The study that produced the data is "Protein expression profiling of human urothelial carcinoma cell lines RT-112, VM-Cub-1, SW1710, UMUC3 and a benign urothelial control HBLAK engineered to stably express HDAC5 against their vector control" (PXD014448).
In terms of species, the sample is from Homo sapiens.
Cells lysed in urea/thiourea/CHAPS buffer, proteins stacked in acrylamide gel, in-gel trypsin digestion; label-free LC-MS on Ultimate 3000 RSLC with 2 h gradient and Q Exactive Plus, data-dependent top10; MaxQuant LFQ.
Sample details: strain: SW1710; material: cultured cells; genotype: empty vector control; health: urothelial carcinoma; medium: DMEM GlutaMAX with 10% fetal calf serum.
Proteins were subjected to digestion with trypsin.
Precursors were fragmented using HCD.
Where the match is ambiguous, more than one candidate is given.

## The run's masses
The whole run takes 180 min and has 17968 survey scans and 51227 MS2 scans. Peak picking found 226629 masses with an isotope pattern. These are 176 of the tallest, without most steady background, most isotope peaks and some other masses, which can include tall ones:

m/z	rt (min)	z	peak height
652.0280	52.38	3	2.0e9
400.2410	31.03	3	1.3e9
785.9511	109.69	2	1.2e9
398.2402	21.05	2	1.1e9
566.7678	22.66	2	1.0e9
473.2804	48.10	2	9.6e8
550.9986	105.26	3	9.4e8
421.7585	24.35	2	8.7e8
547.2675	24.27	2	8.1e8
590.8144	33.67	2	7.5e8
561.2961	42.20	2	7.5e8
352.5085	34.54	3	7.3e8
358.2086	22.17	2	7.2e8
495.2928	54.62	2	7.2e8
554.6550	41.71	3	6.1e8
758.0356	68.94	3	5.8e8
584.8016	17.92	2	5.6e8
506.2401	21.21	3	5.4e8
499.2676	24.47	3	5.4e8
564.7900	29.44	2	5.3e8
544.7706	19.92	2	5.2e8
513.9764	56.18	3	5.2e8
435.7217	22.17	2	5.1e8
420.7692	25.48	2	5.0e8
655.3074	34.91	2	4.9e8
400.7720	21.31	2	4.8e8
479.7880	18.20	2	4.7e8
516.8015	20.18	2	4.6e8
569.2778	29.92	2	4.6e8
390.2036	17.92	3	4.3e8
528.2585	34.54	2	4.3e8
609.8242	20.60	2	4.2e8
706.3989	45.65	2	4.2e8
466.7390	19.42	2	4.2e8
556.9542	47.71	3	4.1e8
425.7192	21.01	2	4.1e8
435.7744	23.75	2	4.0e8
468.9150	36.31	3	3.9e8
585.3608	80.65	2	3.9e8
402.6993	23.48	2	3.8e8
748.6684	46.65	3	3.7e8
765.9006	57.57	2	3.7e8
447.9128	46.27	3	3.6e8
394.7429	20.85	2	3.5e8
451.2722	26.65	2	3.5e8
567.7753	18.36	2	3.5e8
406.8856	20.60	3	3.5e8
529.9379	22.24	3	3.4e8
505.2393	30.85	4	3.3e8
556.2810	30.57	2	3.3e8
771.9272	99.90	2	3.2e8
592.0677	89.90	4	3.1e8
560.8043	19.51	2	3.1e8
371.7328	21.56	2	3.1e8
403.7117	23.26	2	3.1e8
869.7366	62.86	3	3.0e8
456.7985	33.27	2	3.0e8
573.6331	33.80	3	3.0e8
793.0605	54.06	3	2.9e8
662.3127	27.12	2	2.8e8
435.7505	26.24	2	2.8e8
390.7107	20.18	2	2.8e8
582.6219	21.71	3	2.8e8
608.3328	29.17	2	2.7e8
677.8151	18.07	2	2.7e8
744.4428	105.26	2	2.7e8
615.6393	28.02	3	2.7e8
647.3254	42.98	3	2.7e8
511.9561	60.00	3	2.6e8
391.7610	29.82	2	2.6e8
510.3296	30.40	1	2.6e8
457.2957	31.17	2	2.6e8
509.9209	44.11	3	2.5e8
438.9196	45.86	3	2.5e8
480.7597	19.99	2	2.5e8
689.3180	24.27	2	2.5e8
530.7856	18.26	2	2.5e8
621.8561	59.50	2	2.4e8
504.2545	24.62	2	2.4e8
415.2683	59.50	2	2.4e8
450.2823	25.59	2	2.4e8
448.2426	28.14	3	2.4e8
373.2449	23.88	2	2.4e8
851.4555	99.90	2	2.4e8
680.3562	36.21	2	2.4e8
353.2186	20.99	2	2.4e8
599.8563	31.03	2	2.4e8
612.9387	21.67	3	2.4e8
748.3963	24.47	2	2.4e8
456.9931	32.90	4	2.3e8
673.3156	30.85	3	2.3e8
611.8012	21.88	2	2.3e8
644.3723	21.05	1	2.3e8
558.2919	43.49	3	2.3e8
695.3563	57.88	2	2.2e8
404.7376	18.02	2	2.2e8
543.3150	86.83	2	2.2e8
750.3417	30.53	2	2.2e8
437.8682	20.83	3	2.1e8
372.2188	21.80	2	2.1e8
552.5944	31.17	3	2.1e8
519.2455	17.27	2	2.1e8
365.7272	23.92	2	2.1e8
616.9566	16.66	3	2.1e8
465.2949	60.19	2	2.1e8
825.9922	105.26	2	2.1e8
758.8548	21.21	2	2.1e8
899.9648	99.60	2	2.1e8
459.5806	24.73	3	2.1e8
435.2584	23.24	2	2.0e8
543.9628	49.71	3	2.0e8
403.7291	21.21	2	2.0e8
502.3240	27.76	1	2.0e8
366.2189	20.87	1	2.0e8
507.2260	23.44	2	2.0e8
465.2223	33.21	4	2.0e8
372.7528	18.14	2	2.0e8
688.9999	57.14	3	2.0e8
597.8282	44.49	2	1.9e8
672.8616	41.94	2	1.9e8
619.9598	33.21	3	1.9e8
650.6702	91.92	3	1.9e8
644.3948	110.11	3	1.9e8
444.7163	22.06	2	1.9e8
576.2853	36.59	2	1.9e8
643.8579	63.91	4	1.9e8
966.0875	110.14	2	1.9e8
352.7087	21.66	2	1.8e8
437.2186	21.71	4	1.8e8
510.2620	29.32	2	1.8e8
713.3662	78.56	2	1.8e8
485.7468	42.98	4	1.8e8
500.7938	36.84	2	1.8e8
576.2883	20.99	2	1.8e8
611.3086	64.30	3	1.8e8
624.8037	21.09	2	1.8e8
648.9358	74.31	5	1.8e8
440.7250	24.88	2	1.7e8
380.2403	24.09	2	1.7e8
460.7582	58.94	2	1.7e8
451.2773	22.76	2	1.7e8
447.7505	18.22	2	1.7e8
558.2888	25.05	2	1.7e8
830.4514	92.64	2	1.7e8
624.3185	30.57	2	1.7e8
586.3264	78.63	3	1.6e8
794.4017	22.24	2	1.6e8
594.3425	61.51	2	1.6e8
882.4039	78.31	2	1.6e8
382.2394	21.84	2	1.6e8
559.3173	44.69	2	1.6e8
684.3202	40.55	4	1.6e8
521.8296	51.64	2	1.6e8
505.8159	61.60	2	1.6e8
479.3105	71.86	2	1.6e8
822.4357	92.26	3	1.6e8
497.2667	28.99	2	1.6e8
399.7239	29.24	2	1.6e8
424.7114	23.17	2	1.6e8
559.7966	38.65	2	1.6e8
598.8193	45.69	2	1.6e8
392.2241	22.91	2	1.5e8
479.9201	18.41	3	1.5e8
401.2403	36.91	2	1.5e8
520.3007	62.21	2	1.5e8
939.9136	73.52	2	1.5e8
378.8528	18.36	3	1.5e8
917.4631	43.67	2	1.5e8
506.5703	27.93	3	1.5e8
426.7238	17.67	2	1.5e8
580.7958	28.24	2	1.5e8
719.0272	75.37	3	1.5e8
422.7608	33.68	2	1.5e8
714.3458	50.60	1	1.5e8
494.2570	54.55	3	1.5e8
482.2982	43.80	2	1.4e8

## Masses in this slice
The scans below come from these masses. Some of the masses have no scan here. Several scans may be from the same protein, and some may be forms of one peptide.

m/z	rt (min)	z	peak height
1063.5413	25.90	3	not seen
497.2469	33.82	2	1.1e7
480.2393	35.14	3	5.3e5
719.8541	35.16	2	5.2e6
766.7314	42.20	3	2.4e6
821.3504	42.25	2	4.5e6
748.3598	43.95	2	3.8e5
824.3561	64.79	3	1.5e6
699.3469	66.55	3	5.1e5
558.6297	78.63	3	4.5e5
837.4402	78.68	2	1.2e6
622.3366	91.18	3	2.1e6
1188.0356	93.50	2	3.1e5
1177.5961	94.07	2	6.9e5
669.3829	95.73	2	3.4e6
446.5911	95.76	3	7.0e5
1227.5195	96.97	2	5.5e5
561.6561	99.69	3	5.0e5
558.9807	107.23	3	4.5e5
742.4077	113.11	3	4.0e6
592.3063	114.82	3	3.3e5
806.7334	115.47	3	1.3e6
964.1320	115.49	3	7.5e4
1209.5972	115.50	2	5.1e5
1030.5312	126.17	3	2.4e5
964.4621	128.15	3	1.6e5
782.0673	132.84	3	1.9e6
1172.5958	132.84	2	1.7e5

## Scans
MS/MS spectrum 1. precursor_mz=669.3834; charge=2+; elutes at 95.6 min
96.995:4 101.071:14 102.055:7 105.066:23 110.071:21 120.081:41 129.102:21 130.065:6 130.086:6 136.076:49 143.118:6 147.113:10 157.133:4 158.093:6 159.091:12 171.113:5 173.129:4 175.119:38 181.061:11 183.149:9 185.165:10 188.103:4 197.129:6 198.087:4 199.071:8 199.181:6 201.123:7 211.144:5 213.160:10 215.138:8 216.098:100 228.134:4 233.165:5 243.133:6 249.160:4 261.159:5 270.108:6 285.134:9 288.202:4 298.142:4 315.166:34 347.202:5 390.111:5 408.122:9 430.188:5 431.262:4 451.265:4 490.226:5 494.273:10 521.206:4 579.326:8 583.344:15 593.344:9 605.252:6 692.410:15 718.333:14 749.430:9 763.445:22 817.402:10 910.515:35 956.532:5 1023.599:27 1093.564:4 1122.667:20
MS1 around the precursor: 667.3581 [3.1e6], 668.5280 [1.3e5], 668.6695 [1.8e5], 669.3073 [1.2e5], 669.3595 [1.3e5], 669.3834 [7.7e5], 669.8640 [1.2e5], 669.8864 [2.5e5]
Peptide: SQVLFAVVFTAR
Match probability: 99%
Source protein: ER lumen protein-retaining receptor 1 (KDELR1, P24390)
Fragment matches:
- y1, 175.119
- y3, 347.202
- y4, 494.273
- y5, 593.344
- y6, 692.410
- y7, 763.445
- y8, 910.515
- y9, 1023.599
- y10, 1122.667
- b2, 216.098
- b3, 315.166
- y1-NH3, 158.093
- b2-H2O, 198.087
- b2-NH3, 199.071
- b3-NH3, 298.142
- a2, 188.103
- int(AV-CO), 143.118
- int(AV), 171.113
- int(VL-CO), 185.165
- int(VL), 213.160
- int(QV), 228.134
- int(LF-CO), 233.165
- int(LF), 261.159
- int(VLFA), 431.262
- immonium Q, 101.071
- immonium F, 120.081

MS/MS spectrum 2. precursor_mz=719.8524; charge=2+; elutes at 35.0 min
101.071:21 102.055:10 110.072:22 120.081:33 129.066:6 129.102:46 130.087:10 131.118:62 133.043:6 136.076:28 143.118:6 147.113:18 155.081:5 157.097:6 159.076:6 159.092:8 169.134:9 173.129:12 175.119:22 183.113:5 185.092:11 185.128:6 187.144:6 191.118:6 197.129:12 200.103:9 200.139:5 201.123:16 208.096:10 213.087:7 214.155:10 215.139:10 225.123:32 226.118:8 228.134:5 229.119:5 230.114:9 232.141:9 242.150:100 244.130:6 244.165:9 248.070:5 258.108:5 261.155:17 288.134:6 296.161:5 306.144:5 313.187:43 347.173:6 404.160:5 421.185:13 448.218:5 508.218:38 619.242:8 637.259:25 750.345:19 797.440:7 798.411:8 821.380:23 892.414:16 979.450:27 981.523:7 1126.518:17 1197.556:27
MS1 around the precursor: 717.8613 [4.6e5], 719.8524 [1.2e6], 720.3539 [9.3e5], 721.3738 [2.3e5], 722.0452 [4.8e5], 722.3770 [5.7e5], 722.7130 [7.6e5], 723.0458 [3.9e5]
Peptide: LQAFSAAIESC(+57.02)NK
Match probability: 99%
Source protein: Peptidyl-prolyl cis-trans isomerase FKBP4 (FKBP4, Q02790)
Fragment matches:
- y1, 147.113
- y2, 261.155
- y3, 421.185
- y4, 508.218
- y5, 637.259
- y6, 750.345
- y7, 821.380
- y8, 892.414
- y9, 979.450
- y10, 1126.518
- y11, 1197.556
- b2, 242.150
- b3, 313.187
- y1-H2O, 129.102
- y1-NH3, 130.087
- y2-NH3, 244.130
- y3-NH3, 404.160
- b2-NH3, 225.123
- b3-NH3, 296.161
- a2, 214.155
- int(SA), 159.076
- int(AI), 185.128
- int(QA), 200.103
- int(SAA), 230.114
- int(SC(+57.02)), 248.070
- int(AFS-H2O), 288.134
- int(AFS), 306.144
- int(QAF), 347.173
- immonium Q, 101.071
- immonium E, 102.055
- immonium F, 120.081
- immonium C(cam), 133.043

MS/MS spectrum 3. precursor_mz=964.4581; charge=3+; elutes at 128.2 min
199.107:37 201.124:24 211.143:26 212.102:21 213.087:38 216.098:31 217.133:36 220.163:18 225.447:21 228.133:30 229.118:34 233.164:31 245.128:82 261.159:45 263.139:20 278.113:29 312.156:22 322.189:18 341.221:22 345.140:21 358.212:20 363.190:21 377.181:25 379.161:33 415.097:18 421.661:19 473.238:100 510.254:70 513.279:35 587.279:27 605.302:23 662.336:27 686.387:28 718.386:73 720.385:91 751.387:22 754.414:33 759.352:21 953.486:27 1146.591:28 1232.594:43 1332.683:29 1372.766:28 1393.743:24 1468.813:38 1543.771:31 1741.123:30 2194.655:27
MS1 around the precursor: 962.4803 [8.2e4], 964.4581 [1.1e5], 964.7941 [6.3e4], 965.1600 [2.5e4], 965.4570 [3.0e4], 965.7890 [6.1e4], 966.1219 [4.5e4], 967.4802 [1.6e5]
Peptide: DLPATSPETFN(+0.98)YC(+57.02)TPVLSC(+57.02)SKVM(+15.99)KK via the M+1 peak
Match probability: 35%
Not ruled out: HRDFIAHTC(+57.02)SQM(+15.99)LLTDMWMGRLR (5%); DLPATSPETFNYC(+57.02)TPVLSC(+57.02)SKVM(+15.99)KK via the M+2 peak (5%); anything else (55%)
Source protein: Leucine-rich repeat transmembrane protein CCDC168 (CCDC168, Q8NDH2), if the peptide is right
Fragment matches, assuming the first:
- y4^2, 261.159
- y12, 1393.743
- b2, 229.118
- a2, 201.124

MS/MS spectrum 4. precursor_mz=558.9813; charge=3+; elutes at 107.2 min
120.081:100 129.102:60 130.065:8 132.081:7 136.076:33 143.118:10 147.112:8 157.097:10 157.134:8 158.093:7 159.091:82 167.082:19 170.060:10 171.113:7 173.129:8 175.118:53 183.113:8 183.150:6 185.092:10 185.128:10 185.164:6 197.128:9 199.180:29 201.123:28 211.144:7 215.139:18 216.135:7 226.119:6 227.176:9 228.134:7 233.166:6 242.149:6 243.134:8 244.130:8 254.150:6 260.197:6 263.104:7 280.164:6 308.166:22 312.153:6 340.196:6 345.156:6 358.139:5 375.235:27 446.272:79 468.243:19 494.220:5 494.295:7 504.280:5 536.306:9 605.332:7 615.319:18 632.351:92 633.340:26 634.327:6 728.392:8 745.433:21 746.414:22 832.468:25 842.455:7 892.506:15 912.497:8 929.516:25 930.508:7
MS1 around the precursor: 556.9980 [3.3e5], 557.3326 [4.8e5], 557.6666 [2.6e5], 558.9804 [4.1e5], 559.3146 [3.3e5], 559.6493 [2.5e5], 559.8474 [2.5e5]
Peptide: ELKDFLPSLWASIR
Match probability: 99%
Source protein: MMS19 nucleotide excision repair protein homolog (MMS19, Q96T76)
Fragment matches:
- y1, 175.118
- y3, 375.235
- y4, 446.272
- y5, 632.351
- y6, 745.433
- y7, 832.468
- y8, 929.516
- b2, 243.134
- b6, 746.414
- y1-NH3, 158.093
- b4-H2O, 468.243
- b5-H2O, 615.319
- b6-H2O, 728.392
- a2, 215.139
- int(PS-CO), 157.097
- int(PS-H2O), 167.082
- int(SL-CO), 173.129
- int(SL-H2O), 183.113
- int(LP-CO), 183.150
- int(PS), 185.092
- int(SL), 201.123
- int(LP), 211.144
- int(KD-CO), 216.135
- int(KD), 244.130
- int(DF), 263.104
- int(WAS), 345.156
- int(LKDF), 504.280
- immonium F, 120.081
- immonium W, 159.091

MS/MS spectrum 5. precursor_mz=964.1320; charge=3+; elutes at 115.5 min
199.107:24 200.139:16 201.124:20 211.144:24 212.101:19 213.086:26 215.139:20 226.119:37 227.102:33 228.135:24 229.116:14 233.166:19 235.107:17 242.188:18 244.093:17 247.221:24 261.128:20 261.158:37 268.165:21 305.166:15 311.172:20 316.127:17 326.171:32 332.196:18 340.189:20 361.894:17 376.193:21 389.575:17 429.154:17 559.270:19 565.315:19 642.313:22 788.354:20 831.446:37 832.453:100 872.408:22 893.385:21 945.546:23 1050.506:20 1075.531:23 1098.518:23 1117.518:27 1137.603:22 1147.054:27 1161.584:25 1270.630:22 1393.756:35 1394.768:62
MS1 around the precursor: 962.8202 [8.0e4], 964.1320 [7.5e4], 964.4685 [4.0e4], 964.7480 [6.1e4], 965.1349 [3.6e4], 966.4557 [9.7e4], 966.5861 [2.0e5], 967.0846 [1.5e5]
Peptide: DLPATSPETFNYC(+57.02)TPVLSC(+57.02)SKVM(+15.99)KK via the M+1 peak
Match probability: 25%
Not ruled out: YC(+57.02)SSDQVEIFSSLLQRSMSLNIGGAK (20%); anything else (55%)
Another sequence also explains some of the peaks.
Source protein: Leucine-rich repeat transmembrane protein CCDC168 (CCDC168, Q8NDH2), if the peptide is right
Fragment matches, assuming the first:
- y4^2, 261.158
- y12, 1393.756
- b2, 229.116
- b3, 326.171
- a2, 201.124
- y12+i, 1394.768

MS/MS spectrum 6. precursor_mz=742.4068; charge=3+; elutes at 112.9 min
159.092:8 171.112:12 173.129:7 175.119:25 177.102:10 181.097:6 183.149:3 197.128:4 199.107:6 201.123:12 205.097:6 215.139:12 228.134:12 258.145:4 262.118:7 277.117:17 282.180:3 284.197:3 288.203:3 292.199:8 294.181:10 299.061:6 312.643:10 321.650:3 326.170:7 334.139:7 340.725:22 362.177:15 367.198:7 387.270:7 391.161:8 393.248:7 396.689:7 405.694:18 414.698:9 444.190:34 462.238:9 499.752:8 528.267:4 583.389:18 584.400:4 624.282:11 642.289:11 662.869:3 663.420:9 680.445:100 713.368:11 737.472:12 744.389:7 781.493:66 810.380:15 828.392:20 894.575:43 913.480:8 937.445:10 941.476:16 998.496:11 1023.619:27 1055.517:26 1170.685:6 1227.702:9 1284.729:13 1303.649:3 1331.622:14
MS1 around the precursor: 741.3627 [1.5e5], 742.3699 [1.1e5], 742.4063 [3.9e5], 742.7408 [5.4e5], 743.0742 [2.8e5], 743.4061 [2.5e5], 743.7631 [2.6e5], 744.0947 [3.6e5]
Peptide: M(+15.99)SVQPT(-18.01)VSLGGFEITPPVVLR
Match probability: 45%
Not ruled out: M(+15.99)S(-18.01)VQPTVSLGGFEITPPVVLR (35%); anything else (20%)
Localization is not certain.
Source protein: Nucleophosmin (NPM1, P06748), if the peptide is right
Fragment matches, assuming the first:
- y1, 175.119
- y2, 288.203
- y3, 387.270
- y5, 583.389
- y5^2, 292.199
- y6, 680.445
- y6^2, 340.725
- y7, 781.493
- y8, 894.575
- y9, 1023.619
- y10, 1170.685
- y11, 1227.702
- y12, 1284.729
- b3, 334.139
- b6, 642.289
- b8, 828.392
- b9, 941.476
- b10, 998.496
- b11, 1055.517
- b13, 1331.622
- y6-NH3, 663.420
- b4-H2O, 444.190
- b6-H2O, 624.282
- b8-H2O, 810.380
- a9, 913.480
- int(LG), 171.112
- int(SL-CO), 173.129
- int(GF-CO), 177.102
- int(PT(-18.01)), 181.097
- int(PV), 197.128
- int(TP), 199.107
- int(SL), 201.123
- int(GF), 205.097
- int(IT), 215.139
- int(VQ), 228.134
- int(SLG), 258.145
- int(GGF), 262.118
- int(FE), 277.117
- int(PPV), 294.181
- int(PT(-18.01)VS), 367.198
- int(GGFE), 391.161
- int(PPVV), 393.248

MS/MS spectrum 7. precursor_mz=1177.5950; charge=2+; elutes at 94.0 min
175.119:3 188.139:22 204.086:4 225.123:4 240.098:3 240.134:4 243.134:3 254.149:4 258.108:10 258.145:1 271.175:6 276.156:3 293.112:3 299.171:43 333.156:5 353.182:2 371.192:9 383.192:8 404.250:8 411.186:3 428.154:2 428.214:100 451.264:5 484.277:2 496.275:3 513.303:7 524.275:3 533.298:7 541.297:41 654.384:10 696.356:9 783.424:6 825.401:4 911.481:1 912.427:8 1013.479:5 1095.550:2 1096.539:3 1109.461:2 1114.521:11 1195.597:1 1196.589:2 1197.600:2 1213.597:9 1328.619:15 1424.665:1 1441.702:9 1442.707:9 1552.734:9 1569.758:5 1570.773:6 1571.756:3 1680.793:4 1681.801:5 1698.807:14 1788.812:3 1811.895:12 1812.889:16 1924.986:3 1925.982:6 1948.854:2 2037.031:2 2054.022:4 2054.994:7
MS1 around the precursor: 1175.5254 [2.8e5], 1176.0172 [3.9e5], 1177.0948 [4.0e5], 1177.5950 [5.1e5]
Peptide: EIQGIEKHPYPESKPEEVSR via the M+2 peak
Match probability: 50%
Not ruled out: anything else (50%)
Source protein: Protein phosphatase 1 regulatory subunit 3A (PPP1R3A, Q16821), if the peptide is right
Fragment matches:
- y1, 175.119
- y15, 1811.895
- y16, 1924.986
- b2, 243.134
- b3, 371.192
- b4, 428.214
- b5, 541.297
- b2-H2O, 225.123
- b3-H2O, 353.182
- b4-NH3, 411.186
- b5-NH3, 524.275
- a5, 513.303
- int(IQG), 299.171
- y15+i, 1812.889
- y16+i, 1925.982

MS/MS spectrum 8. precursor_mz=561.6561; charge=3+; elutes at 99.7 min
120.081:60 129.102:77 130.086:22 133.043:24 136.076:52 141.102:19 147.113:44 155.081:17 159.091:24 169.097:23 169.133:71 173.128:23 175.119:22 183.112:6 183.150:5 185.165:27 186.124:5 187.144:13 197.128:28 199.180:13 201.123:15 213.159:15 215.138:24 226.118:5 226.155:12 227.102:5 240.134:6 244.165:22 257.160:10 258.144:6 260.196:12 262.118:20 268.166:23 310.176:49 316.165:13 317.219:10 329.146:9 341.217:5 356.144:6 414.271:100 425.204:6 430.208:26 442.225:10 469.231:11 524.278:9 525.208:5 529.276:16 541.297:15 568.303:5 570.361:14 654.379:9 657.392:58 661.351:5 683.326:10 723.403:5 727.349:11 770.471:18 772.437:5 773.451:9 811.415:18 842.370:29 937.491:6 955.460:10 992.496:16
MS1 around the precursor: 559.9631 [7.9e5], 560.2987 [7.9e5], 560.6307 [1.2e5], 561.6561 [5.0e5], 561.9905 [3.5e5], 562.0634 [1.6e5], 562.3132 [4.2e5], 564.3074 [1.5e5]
Peptide: VLQEALC(+57.02)VISGVPGLK
Match probability: 99%
Source protein: Stalled ribosome sensor GCN1 (GCN1, Q92616)
Fragment matches:
- y1, 147.113
- y2, 260.196
- y3, 317.219
- y4, 414.271
- y6, 570.361
- y7, 657.392
- y8, 770.471
- b2, 213.159
- b3, 341.217
- b5, 541.297
- b6, 654.379
- y1-H2O, 129.102
- y1-NH3, 130.086
- a2, 185.165
- int(ISG-H2O), 240.134
- int(ISG), 258.144
- int(PGL), 268.166
- int(QEA), 329.146
- immonium C(cam), 133.043

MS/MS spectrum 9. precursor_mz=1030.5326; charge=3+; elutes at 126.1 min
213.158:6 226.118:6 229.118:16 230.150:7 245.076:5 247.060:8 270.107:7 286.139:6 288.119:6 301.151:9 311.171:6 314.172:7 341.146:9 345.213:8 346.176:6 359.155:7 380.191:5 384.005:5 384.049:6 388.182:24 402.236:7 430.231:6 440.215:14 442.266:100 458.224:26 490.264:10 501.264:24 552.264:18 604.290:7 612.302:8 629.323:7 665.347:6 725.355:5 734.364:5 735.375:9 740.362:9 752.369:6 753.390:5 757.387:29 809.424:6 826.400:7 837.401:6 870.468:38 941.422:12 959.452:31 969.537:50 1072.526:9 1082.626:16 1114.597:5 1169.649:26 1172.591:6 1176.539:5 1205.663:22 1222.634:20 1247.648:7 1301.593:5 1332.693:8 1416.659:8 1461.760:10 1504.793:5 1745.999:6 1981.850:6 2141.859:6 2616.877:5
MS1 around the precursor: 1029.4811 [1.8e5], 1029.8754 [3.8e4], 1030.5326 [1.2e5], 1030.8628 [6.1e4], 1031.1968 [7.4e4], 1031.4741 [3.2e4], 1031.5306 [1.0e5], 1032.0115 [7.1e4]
Peptide: VGETAPPNAYTVTDLVEYSIVIQQLSN(-17.03)GK
Match probability: 70%
Not ruled out: anything else (30%)
Source protein: Dolichyl-diphosphooligosaccharide--protein glycosyltransferase 48 kDa subunit (DDOST, P39656), if the peptide is right
Fragment matches:
- y3, 301.151
- y4, 388.182
- y5, 501.264
- y6, 629.323
- y7, 757.387
- y8, 870.468
- y9, 969.537
- y10, 1082.626
- y11, 1169.649
- y12, 1332.693
- y13, 1461.760
- b3, 286.139
- b5, 458.224
- b9, 837.401
- b14, 1416.659
- y6-NH3, 612.302
- y7-NH3, 740.362
- b5-H2O, 440.215
- a5, 430.231
- int(LV), 213.158
- int(DL), 229.118
- int(GET-H2O), 270.107
- int(GET), 288.119
- int(GETA), 359.155
- int(APPN), 380.191

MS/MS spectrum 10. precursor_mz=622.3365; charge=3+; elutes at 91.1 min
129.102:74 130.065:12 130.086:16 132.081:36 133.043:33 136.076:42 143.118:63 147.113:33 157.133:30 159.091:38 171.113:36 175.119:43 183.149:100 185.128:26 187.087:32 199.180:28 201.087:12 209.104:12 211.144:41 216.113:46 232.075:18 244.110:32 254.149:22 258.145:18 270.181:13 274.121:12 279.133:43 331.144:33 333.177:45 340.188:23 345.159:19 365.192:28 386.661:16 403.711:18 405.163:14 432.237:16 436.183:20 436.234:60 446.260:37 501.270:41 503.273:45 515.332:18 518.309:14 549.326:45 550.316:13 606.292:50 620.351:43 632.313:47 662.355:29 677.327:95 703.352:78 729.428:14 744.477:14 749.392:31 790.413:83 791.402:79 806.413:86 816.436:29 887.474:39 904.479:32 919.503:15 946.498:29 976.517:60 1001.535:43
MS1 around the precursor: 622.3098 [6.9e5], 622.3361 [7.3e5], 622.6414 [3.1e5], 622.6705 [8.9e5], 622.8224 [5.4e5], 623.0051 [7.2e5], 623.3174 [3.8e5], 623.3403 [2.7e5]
Peptide: VAH(+57.02)ALAEGLGVIAC(+57.02)IGEK
Match probability: 55%
Not ruled out: (+57.02)-VAHALAEGLGVIAC(+57.02)IGEK (15%); anything else (30%)
Localization is not certain.
Source protein: Triosephosphate isomerase (TPI1, P60174), if the peptide is right
Fragment matches, assuming the first:
- y1, 147.113
- y3, 333.177
- y4, 446.260
- y5, 606.292
- y6, 677.327
- y7, 790.413
- y9, 946.498
- b2, 171.113
- b3, 365.192
- b4, 436.234
- b6, 620.351
- b7, 749.392
- b8, 806.413
- b8^2, 403.711
- b9, 919.503
- b10, 976.517
- y1-H2O, 129.102
- y1-NH3, 130.086
- y2-H2O, 258.145
- a2, 143.118
- int(LGV), 270.181
- int(C(+57.02)IG), 331.144
- int(IAC(+57.02)), 345.159
- immonium C(cam), 133.043

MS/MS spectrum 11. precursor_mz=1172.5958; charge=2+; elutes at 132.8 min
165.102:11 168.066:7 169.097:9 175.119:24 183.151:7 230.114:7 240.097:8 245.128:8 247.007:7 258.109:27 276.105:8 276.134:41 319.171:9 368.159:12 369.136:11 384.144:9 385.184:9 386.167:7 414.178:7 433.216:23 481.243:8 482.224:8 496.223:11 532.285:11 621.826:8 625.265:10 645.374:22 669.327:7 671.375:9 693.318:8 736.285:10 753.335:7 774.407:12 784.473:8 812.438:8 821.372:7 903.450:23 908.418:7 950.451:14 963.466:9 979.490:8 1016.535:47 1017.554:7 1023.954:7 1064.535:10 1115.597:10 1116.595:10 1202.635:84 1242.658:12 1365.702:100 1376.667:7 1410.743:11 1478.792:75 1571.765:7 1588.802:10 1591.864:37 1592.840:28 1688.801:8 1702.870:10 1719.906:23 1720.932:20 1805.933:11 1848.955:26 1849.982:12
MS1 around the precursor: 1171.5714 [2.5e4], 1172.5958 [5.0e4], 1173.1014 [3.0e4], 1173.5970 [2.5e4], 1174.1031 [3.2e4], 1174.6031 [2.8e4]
Peptide: YGFQEQLLYSVLEELVNSGR
Match probability: 99%
Source protein: E3 UFM1-protein ligase 1 (UFL1, O94874)
Fragment matches:
- y1, 175.119
- y3, 319.171
- y4, 433.216
- y5, 532.285
- y6, 645.374
- y7, 774.407
- y8, 903.450
- y9, 1016.535
- y10, 1115.597
- y11, 1202.635
- y12, 1365.702
- y13, 1478.792
- y14, 1591.864
- y15, 1719.906
- y16, 1848.955
- b3, 368.159
- b4, 496.223
- b5, 625.265
- b6, 753.335
- b8, 979.490
- y15-NH3, 1702.870
- b6-NH3, 736.285
- int(QE-CO), 230.114
- int(QE-H2O), 240.097
- int(QE), 258.109
- int(FQ), 276.134
- int(QEQ), 386.167
- y10+i, 1116.595

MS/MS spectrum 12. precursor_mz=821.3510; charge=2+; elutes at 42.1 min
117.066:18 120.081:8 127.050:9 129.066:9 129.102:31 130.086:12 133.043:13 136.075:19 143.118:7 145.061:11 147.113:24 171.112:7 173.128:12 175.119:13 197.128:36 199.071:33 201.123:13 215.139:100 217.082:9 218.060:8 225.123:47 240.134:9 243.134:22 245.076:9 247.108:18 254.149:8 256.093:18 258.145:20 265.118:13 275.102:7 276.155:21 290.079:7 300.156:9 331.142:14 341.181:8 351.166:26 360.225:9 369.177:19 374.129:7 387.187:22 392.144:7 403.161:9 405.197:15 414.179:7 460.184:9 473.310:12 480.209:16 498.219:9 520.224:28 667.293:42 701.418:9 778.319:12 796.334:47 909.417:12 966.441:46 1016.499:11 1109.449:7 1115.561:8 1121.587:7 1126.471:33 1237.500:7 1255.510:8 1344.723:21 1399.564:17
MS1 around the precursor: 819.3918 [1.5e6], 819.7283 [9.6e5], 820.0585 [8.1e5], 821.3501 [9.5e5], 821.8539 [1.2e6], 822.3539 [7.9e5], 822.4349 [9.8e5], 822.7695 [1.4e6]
Peptide: ELGSEC(+57.02)GIEFDEEK
Match probability: 99%
Source protein: Dolichyl-diphosphooligosaccharide--protein glycosyltransferase 48 kDa subunit (DDOST, P39656)
Fragment matches:
- y1, 147.113
- y2, 276.155
- y3, 405.197
- y4, 520.224
- y5, 667.293
- y6, 796.334
- y7, 909.417
- y8, 966.441
- y9, 1126.471
- y10, 1255.510
- y12, 1399.564
- b2, 243.134
- b3, 300.156
- b4, 387.187
- b11, 1237.500
- y1-H2O, 129.102
- y1-NH3, 130.086
- y2-H2O, 258.145
- y6-H2O, 778.319
- y9-NH3, 1109.449
- b2-H2O, 225.123
- b4-H2O, 369.177
- b5-H2O, 498.219
- a2, 215.139
- int(GS-CO), 117.066
- int(GS-H2O), 127.050
- int(LG-CO), 143.118
- int(GS), 145.061
- int(LG), 171.112
- int(SE-H2O), 199.071
- int(SE), 217.082
- int(C(+57.02)G), 218.060
- int(DE), 245.076
- int(EC(+57.02)), 290.079
- int(C(+57.02)GI), 331.142
- int(EFD), 392.144
- int(EC(+57.02)GI), 460.184
- immonium F, 120.081
- immonium C(cam), 133.043

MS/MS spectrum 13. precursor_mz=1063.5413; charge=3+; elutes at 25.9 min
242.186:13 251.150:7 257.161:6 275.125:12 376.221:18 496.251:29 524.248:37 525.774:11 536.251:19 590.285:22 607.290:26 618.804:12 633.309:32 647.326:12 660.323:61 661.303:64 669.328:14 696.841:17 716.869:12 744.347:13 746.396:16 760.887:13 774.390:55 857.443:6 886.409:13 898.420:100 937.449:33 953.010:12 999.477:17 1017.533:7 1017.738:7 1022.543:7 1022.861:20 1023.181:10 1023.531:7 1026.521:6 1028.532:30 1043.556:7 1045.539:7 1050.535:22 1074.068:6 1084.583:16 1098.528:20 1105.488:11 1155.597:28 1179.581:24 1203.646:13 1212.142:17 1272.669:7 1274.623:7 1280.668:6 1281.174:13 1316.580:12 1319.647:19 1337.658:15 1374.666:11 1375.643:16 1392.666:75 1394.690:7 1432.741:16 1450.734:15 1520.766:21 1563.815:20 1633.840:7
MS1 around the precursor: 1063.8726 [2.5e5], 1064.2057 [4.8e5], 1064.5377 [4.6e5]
Peptide: no confident match

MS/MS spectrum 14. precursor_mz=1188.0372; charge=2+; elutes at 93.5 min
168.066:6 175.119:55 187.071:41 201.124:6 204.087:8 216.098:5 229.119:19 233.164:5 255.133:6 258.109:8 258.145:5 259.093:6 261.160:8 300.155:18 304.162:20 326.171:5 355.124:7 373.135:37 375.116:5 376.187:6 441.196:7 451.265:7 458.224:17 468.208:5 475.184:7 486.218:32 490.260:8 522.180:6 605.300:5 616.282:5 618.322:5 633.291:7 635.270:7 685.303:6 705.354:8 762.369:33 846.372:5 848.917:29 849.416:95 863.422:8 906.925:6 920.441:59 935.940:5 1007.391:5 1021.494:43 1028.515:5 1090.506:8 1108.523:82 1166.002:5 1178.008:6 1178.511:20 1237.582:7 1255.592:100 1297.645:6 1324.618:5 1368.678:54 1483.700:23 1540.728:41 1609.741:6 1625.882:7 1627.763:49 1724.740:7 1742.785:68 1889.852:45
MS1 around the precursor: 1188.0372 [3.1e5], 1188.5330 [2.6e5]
Peptide: GEADLFDSGDIFSTGTGSQSVER
Match probability: 99%
Source protein: WASH complex subunit 2A (WASHC2A, Q641Q2) (or a close relative)
Fragment matches:
- y1, 175.119
- y2, 304.162
- y4, 490.260
- y5, 618.322
- y6, 705.354
- y7, 762.369
- y8, 863.422
- y9, 920.441
- y10, 1021.494
- y11, 1108.523
- y12, 1255.592
- y13, 1368.678
- y14, 1483.700
- y15, 1540.728
- y16, 1627.763
- y17, 1742.785
- y18, 1889.852
- b2, 187.071
- b3, 258.109
- b4, 373.135
- b5, 486.218
- b6, 633.291
- b10, 1007.391
- y11-H2O, 1090.506
- y12-H2O, 1237.582
- y16-H2O, 1609.741
- b4-H2O, 355.124
- b5-H2O, 468.208
- a5, 458.224
- int(DL-CO), 201.124
- int(SQ), 216.098
- int(DL), 229.119
- int(LF-CO), 233.164
- int(LF), 261.160
- int(ADL), 300.155
- int(DSGD), 375.116
- int(DLF), 376.187

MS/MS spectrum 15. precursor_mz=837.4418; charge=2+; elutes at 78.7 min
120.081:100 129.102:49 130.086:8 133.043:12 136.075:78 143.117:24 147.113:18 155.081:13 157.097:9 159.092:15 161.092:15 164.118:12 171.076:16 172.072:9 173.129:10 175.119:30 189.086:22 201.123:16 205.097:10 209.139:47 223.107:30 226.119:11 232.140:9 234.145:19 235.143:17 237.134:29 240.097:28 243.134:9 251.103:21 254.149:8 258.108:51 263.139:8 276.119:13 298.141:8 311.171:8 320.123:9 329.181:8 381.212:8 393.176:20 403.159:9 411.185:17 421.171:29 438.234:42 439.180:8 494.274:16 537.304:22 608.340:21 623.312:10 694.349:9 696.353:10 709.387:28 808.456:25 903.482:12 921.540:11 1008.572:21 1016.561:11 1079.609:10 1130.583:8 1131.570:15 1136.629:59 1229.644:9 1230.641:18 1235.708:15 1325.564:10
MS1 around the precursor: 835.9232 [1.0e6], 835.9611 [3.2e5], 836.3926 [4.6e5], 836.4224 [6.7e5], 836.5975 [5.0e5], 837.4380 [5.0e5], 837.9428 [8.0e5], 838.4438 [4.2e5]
Peptide: TSSYVGASIVTAVGFSK
Match probability: 99%
Source protein: Claudin-2 (CLDN2, P57739)
Fragment matches:
- y1, 147.113
- y2, 234.145
- y3, 381.212
- y4, 438.234
- y5, 537.304
- y6, 608.340
- y7, 709.387
- y8, 808.456
- y9, 921.540
- y10, 1008.572
- y11, 1079.609
- y12, 1136.629
- y13, 1235.708
- b2, 189.086
- b3, 276.119
- b4, 439.180
- y1-H2O, 129.102
- y1-NH3, 130.086
- b2-H2O, 171.076
- b3-H2O, 258.108
- b4-H2O, 421.171
- a2, 161.092
- a4, 411.185
- int(VG), 157.097
- int(SI-CO), 173.129
- int(SI), 201.123
- int(GF), 205.097
- int(SY-CO), 223.107
- int(YV-CO), 235.143
- int(SY), 251.103
- int(YV), 263.139
- int(GASI), 329.181
- immonium F, 120.081
- immonium Y, 136.075

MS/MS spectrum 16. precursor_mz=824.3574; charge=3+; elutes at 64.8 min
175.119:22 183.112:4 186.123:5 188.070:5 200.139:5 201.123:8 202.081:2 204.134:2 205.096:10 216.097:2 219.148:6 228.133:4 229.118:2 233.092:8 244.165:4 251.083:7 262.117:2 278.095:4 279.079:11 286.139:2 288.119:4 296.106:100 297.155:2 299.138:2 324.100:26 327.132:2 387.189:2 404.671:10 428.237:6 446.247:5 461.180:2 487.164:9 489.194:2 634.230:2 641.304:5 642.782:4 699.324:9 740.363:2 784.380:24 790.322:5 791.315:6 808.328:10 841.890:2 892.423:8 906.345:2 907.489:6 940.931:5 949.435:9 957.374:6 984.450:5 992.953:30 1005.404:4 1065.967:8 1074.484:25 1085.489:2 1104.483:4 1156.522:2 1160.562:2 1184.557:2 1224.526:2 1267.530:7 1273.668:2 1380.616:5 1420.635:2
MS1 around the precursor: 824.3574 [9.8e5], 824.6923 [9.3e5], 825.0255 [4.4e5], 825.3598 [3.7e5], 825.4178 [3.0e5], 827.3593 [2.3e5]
Peptide: C(+57.02)YYSNTDAVIYVVDSC(+57.02)DRDR
Match probability: 99%
Source protein: ADP-ribosylation factor-like protein 1 (ARL1, P40616)
Fragment matches:
- y1, 175.119
- y3, 446.247
- y6, 808.328
- y6^2, 404.671
- y10^2, 642.782
- y11^2, 699.324
- y13^2, 784.380
- y14^2, 841.890
- y15^2, 892.423
- y16^2, 949.435
- y17^2, 992.953
- y18^2, 1074.484
- b2, 324.100
- b3, 487.164
- y3-H2O, 428.237
- y6-H2O, 790.322
- y6-NH3, 791.315
- y7-NH3, 906.345
- y8-NH3, 1005.404
- y9-NH3, 1104.483
- y10-NH3, 1267.530
- y11-NH3, 1380.616
- y16-NH3^2, 940.931
- y17-NH3^2, 984.450
- y18-NH3^2, 1065.967
- a2, 296.106
- int(SN), 202.081
- int(NT), 216.097
- int(DAV), 286.139
- int(TDA), 288.119
- int(YY-CO), 299.138
- int(YY), 327.132
- int(TDAV), 387.189

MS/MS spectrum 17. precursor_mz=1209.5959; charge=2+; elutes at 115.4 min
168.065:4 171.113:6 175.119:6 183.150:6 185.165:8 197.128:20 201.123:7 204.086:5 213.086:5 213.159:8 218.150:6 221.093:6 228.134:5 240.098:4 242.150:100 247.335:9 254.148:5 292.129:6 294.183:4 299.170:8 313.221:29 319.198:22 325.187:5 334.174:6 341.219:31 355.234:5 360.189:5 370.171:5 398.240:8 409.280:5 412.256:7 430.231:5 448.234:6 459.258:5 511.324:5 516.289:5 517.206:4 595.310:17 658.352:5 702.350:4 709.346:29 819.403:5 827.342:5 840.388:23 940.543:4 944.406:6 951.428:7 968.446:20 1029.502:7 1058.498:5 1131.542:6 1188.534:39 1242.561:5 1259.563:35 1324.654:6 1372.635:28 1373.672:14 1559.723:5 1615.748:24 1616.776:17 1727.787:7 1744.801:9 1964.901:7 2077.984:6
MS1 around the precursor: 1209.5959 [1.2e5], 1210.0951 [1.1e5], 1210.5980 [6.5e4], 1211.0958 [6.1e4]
Peptide: GALVLGYEGWLAGYQMNFETAK
Match probability: 99%
Source protein: Non-selective voltage-gated ion channel VDAC1 (VDAC1, P21796)
Fragment matches:
- y2, 218.150
- y3, 319.198
- y4, 448.234
- y5, 595.310
- y6, 709.346
- y7, 840.388
- y8, 968.446
- y10, 1188.534
- y11, 1259.563
- y12, 1372.635
- y14, 1615.748
- y15, 1744.801
- y17, 1964.901
- y18, 2077.984
- b3, 242.150
- b4, 341.219
- b6, 511.324
- y2-NH3, 201.123
- y4-H2O, 430.231
- y8-NH3, 951.428
- y11-NH3, 1242.561
- y15-NH3, 1727.787
- a4, 313.221
- int(LG), 171.113
- int(LV-CO), 185.165
- int(LV), 213.159
- int(GY), 221.093
- int(YQ), 292.129
- int(LGY), 334.174

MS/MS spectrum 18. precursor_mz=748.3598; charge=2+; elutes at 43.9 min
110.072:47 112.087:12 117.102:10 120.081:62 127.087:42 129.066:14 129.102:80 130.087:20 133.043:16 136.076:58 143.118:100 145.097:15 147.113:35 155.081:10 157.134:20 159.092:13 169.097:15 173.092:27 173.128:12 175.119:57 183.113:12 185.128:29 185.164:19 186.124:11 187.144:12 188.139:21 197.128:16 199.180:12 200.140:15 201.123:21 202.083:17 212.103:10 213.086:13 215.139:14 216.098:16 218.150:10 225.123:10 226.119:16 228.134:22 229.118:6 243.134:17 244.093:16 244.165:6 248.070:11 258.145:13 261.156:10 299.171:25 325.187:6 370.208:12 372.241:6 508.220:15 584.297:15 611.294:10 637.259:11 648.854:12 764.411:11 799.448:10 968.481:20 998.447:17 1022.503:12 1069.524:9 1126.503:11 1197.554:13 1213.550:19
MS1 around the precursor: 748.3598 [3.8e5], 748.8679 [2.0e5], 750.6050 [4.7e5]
Relative to scan 2, the neutral mass is about 57.01 Da heavier. Shared peaks include that scan's y1, y2, y4, y5 and y11. Moved by the same mass: scan 2's b2 to 299.171, b3 to 370.208.
Peptide: (+57.02)-LQAFSAAIESC(+57.02)NK
Match probability: 75%
Not ruled out: anything else (25%)
Source protein: Peptidyl-prolyl cis-trans isomerase FKBP4 (FKBP4, Q02790), if the peptide is right
Fragment matches:
- y1, 147.113
- y2, 261.156
- y4, 508.220
- y5, 637.259
- y11, 1197.554
- b2, 299.171
- b3, 370.208
- y1-H2O, 129.102
- y1-NH3, 130.087
- a1, 143.118
- immonium F, 120.081
- immonium C(cam), 133.043

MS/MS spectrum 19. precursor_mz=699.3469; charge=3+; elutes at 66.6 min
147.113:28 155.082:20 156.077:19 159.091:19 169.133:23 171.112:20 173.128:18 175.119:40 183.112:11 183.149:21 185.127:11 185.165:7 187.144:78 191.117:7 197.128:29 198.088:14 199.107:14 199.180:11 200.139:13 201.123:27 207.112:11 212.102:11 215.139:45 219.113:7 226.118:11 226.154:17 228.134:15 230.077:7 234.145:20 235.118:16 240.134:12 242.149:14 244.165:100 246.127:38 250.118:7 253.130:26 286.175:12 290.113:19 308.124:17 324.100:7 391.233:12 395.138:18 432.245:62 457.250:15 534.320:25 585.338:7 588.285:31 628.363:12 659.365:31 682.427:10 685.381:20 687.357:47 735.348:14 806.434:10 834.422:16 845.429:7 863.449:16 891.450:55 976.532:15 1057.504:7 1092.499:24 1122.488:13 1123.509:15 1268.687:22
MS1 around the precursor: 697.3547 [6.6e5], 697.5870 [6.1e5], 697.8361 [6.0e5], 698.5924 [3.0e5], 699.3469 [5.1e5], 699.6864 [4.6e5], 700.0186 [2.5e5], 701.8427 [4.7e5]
Peptide: (+57.02)-RYPNVFGIGDC(+57.02)TNLPTSK
Match probability: 65%
Not ruled out: anything else (35%)
Source protein: Sulfide:quinone oxidoreductase, mitochondrial (SQOR, Q9Y6N5), if the peptide is right
Fragment matches:
- y1, 147.113
- y2, 234.145
- y4, 432.245
- y10, 1092.499
- b4, 588.285
- b5, 687.357
- b6, 834.422
- b7, 891.450
- a5, 659.365
- a6, 806.434
- a7, 863.449
- int(GIG), 228.134

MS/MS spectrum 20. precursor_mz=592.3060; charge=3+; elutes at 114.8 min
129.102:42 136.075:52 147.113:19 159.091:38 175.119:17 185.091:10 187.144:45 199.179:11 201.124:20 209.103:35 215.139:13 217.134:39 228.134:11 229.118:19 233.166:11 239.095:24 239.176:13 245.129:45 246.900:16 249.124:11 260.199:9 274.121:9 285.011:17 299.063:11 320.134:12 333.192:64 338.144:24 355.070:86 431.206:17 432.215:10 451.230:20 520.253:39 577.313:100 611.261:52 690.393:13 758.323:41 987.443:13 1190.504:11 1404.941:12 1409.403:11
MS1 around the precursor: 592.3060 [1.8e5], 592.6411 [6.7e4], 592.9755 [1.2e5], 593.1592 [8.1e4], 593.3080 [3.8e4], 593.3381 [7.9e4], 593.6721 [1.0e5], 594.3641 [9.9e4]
Peptide: HAELC(+57.02)FLDVIPFWK
Match probability: 99%
Source protein: DNA dC->dU-editing enzyme APOBEC-3G (APOBEC3G, Q9HC16)
Fragment matches:
- y1, 147.113
- y2, 333.192
- y4, 577.313
- y5, 690.393
- b2, 209.103
- b3, 338.144
- b4, 451.230
- b5, 611.261
- b6, 758.323
- y1-H2O, 129.102
- b3-H2O, 320.134
- int(PFW), 431.206
- immonium W, 159.091

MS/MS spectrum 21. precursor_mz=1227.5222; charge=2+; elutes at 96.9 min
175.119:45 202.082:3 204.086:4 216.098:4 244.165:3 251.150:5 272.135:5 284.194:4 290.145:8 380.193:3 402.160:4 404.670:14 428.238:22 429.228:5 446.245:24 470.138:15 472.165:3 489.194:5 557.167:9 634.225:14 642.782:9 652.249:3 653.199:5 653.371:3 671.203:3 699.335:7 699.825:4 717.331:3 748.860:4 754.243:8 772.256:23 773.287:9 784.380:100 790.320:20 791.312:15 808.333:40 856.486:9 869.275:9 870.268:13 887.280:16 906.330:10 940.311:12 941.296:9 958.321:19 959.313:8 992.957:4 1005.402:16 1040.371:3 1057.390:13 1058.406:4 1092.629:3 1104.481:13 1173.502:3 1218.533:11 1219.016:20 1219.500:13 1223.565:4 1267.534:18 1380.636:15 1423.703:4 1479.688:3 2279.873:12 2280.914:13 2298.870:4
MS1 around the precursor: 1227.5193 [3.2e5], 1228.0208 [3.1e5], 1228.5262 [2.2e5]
Against scan 16, the neutral mass is about 17.02 Da lighter. Shared peaks include that scan's y1, y3, y6, y10^2, y11^2, y13^2 and y17^2. Moved by the same mass: scan 16's b3 to 470.138.
Peptide: C(+39.99)YYSNTDAVIYVVDSC(+57.02)DRDR
Match probability: 70%
Not ruled out: anything else (30%)
Source protein: ADP-ribosylation factor-like protein 1 (ARL1, P40616), if the peptide is right
Fragment matches:
- y1, 175.119
- y2, 290.145
- y3, 446.245
- y6, 808.333
- y10^2, 642.782
- y11^2, 699.335
- y12^2, 748.860
- y13^2, 784.380
- y17^2, 992.957
- b3, 470.138
- b4, 557.167
- b5, 671.203
- b6, 772.256
- b7, 887.280
- b8, 958.321
- b9, 1057.390
- y2-H2O, 272.135
- y3-H2O, 428.238
- y6-H2O, 790.320
- y6-NH3, 791.312
- y7-NH3, 906.330
- y8-NH3, 1005.402
- y9-NH3, 1104.481
- y10-NH3, 1267.534
- y11-NH3, 1380.636
- y12-NH3, 1479.688
- b5-H2O, 653.199
- b6-H2O, 754.243
- b7-H2O, 869.275
- b7-NH3, 870.268
- b8-H2O, 940.311
- b8-NH3, 941.296
- b9-NH3, 1040.371
- parent-NH3^2, 1219.016
- int(SN), 202.082
- int(NT), 216.098
- int(AVI), 284.194
- int(NTDA), 402.160

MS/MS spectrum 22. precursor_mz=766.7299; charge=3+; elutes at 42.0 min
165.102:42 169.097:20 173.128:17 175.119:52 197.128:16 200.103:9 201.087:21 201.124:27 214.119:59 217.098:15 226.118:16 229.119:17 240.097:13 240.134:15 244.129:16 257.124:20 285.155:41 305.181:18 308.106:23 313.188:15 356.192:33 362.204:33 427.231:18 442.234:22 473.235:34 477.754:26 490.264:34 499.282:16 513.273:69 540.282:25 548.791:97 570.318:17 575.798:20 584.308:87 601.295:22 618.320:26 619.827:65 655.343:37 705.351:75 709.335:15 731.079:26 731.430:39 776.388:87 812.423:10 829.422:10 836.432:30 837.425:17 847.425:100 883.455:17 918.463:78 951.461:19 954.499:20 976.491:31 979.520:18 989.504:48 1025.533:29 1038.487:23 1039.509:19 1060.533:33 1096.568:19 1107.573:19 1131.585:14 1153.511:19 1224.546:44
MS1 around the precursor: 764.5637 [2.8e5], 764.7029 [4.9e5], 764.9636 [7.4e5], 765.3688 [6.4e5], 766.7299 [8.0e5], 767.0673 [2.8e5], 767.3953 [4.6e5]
Peptide: DKLAQQQAAAAAAAAAAASQQGSAK
Match probability: 99%
Source protein: F-box-like/WD repeat-containing protein TBL1XR1 (TBL1XR1, Q9BZK7)
Fragment matches:
- y3, 305.181
- y4, 362.204
- y5, 490.264
- y6, 618.320
- y7, 705.351
- y8, 776.388
- y9, 847.425
- y10, 918.463
- y11, 989.504
- y12, 1060.533
- y13, 1131.585
- b2, 244.129
- b7, 812.423
- b8, 883.455
- b8^2, 442.234
- b9, 954.499
- b9^2, 477.754
- b10, 1025.533
- b10^2, 513.273
- b11, 1096.568
- b11^2, 548.791
- b12^2, 584.308
- b13^2, 619.827
- b14^2, 655.343
- y2-NH3, 201.124
- y5-NH3, 473.235
- y6-NH3, 601.295
- y9-H2O, 829.422
- b2-H2O, 226.118
- b11-NH3^2, 540.282
- b12-NH3^2, 575.798
- int(AQ), 200.103
- int(AAA), 214.119
- int(QQ), 257.124
- int(AAAA), 285.155
- int(LAQ), 313.188

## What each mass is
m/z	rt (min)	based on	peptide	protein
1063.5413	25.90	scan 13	unknown	-
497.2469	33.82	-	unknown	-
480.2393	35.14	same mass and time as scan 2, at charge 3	LQAFSAAIESC(+57.02)NK	FKBP4
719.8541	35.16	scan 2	LQAFSAAIESC(+57.02)NK	FKBP4
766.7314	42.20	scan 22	DKLAQQQAAAAAAAAAAASQQGSAK	TBL1XR1
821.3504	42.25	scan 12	ELGSEC(+57.02)GIEFDEEK	DDOST
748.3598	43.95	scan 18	(+57.02)-LQAFSAAIESC(+57.02)NK (uncertain)	FKBP4, if the peptide is right
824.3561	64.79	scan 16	C(+57.02)YYSNTDAVIYVVDSC(+57.02)DRDR	ARL1
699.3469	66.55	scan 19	(+57.02)-RYPNVFGIGDC(+57.02)TNLPTSK (uncertain)	SQOR, if the peptide is right
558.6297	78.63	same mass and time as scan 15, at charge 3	TSSYVGASIVTAVGFSK	CLDN2
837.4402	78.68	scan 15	TSSYVGASIVTAVGFSK	CLDN2
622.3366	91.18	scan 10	VAH(+57.02)ALAEGLGVIAC(+57.02)IGEK (uncertain)	TPI1, if the peptide is right
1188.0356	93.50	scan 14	GEADLFDSGDIFSTGTGSQSVER	WASHC2A (or a close relative)
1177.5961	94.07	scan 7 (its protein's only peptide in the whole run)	EIQGIEKHPYPESKPEEVSR via the M+2 peak (uncertain)	PPP1R3A, if the peptide is right (rests on one peptide)
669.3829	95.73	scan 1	SQVLFAVVFTAR	KDELR1
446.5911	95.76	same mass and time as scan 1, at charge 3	SQVLFAVVFTAR	KDELR1
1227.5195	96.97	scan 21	C(+39.99)YYSNTDAVIYVVDSC(+57.02)DRDR (uncertain)	ARL1, if the peptide is right
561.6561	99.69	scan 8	VLQEALC(+57.02)VISGVPGLK	GCN1
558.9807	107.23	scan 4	ELKDFLPSLWASIR	MMS19
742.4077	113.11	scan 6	M(+15.99)SVQPT(-18.01)VSLGGFEITPPVVLR (only a guess)	NPM1, if the peptide is right
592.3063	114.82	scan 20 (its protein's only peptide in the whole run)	HAELC(+57.02)FLDVIPFWK	APOBEC3G (rests on one peptide)
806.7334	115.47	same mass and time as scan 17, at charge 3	GALVLGYEGWLAGYQMNFETAK	VDAC1
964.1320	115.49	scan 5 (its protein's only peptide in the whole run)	DLPATSPETFNYC(+57.02)TPVLSC(+57.02)SKVM(+15.99)KK via the M+1 peak (only a guess)	CCDC168, if the peptide is right (rests on one peptide)
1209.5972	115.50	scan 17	GALVLGYEGWLAGYQMNFETAK	VDAC1
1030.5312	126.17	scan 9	VGETAPPNAYTVTDLVEYSIVIQQLSN(-17.03)GK (uncertain)	DDOST, if the peptide is right
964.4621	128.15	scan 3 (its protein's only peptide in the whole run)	DLPATSPETFN(+0.98)YC(+57.02)TPVLSC(+57.02)SKVM(+15.99)KK via the M+1 peak (only a guess)	CCDC168, if the peptide is right (rests on one peptide)
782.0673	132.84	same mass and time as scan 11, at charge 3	YGFQEQLLYSVLEELVNSGR	UFL1
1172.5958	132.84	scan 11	YGFQEQLLYSVLEELVNSGR	UFL1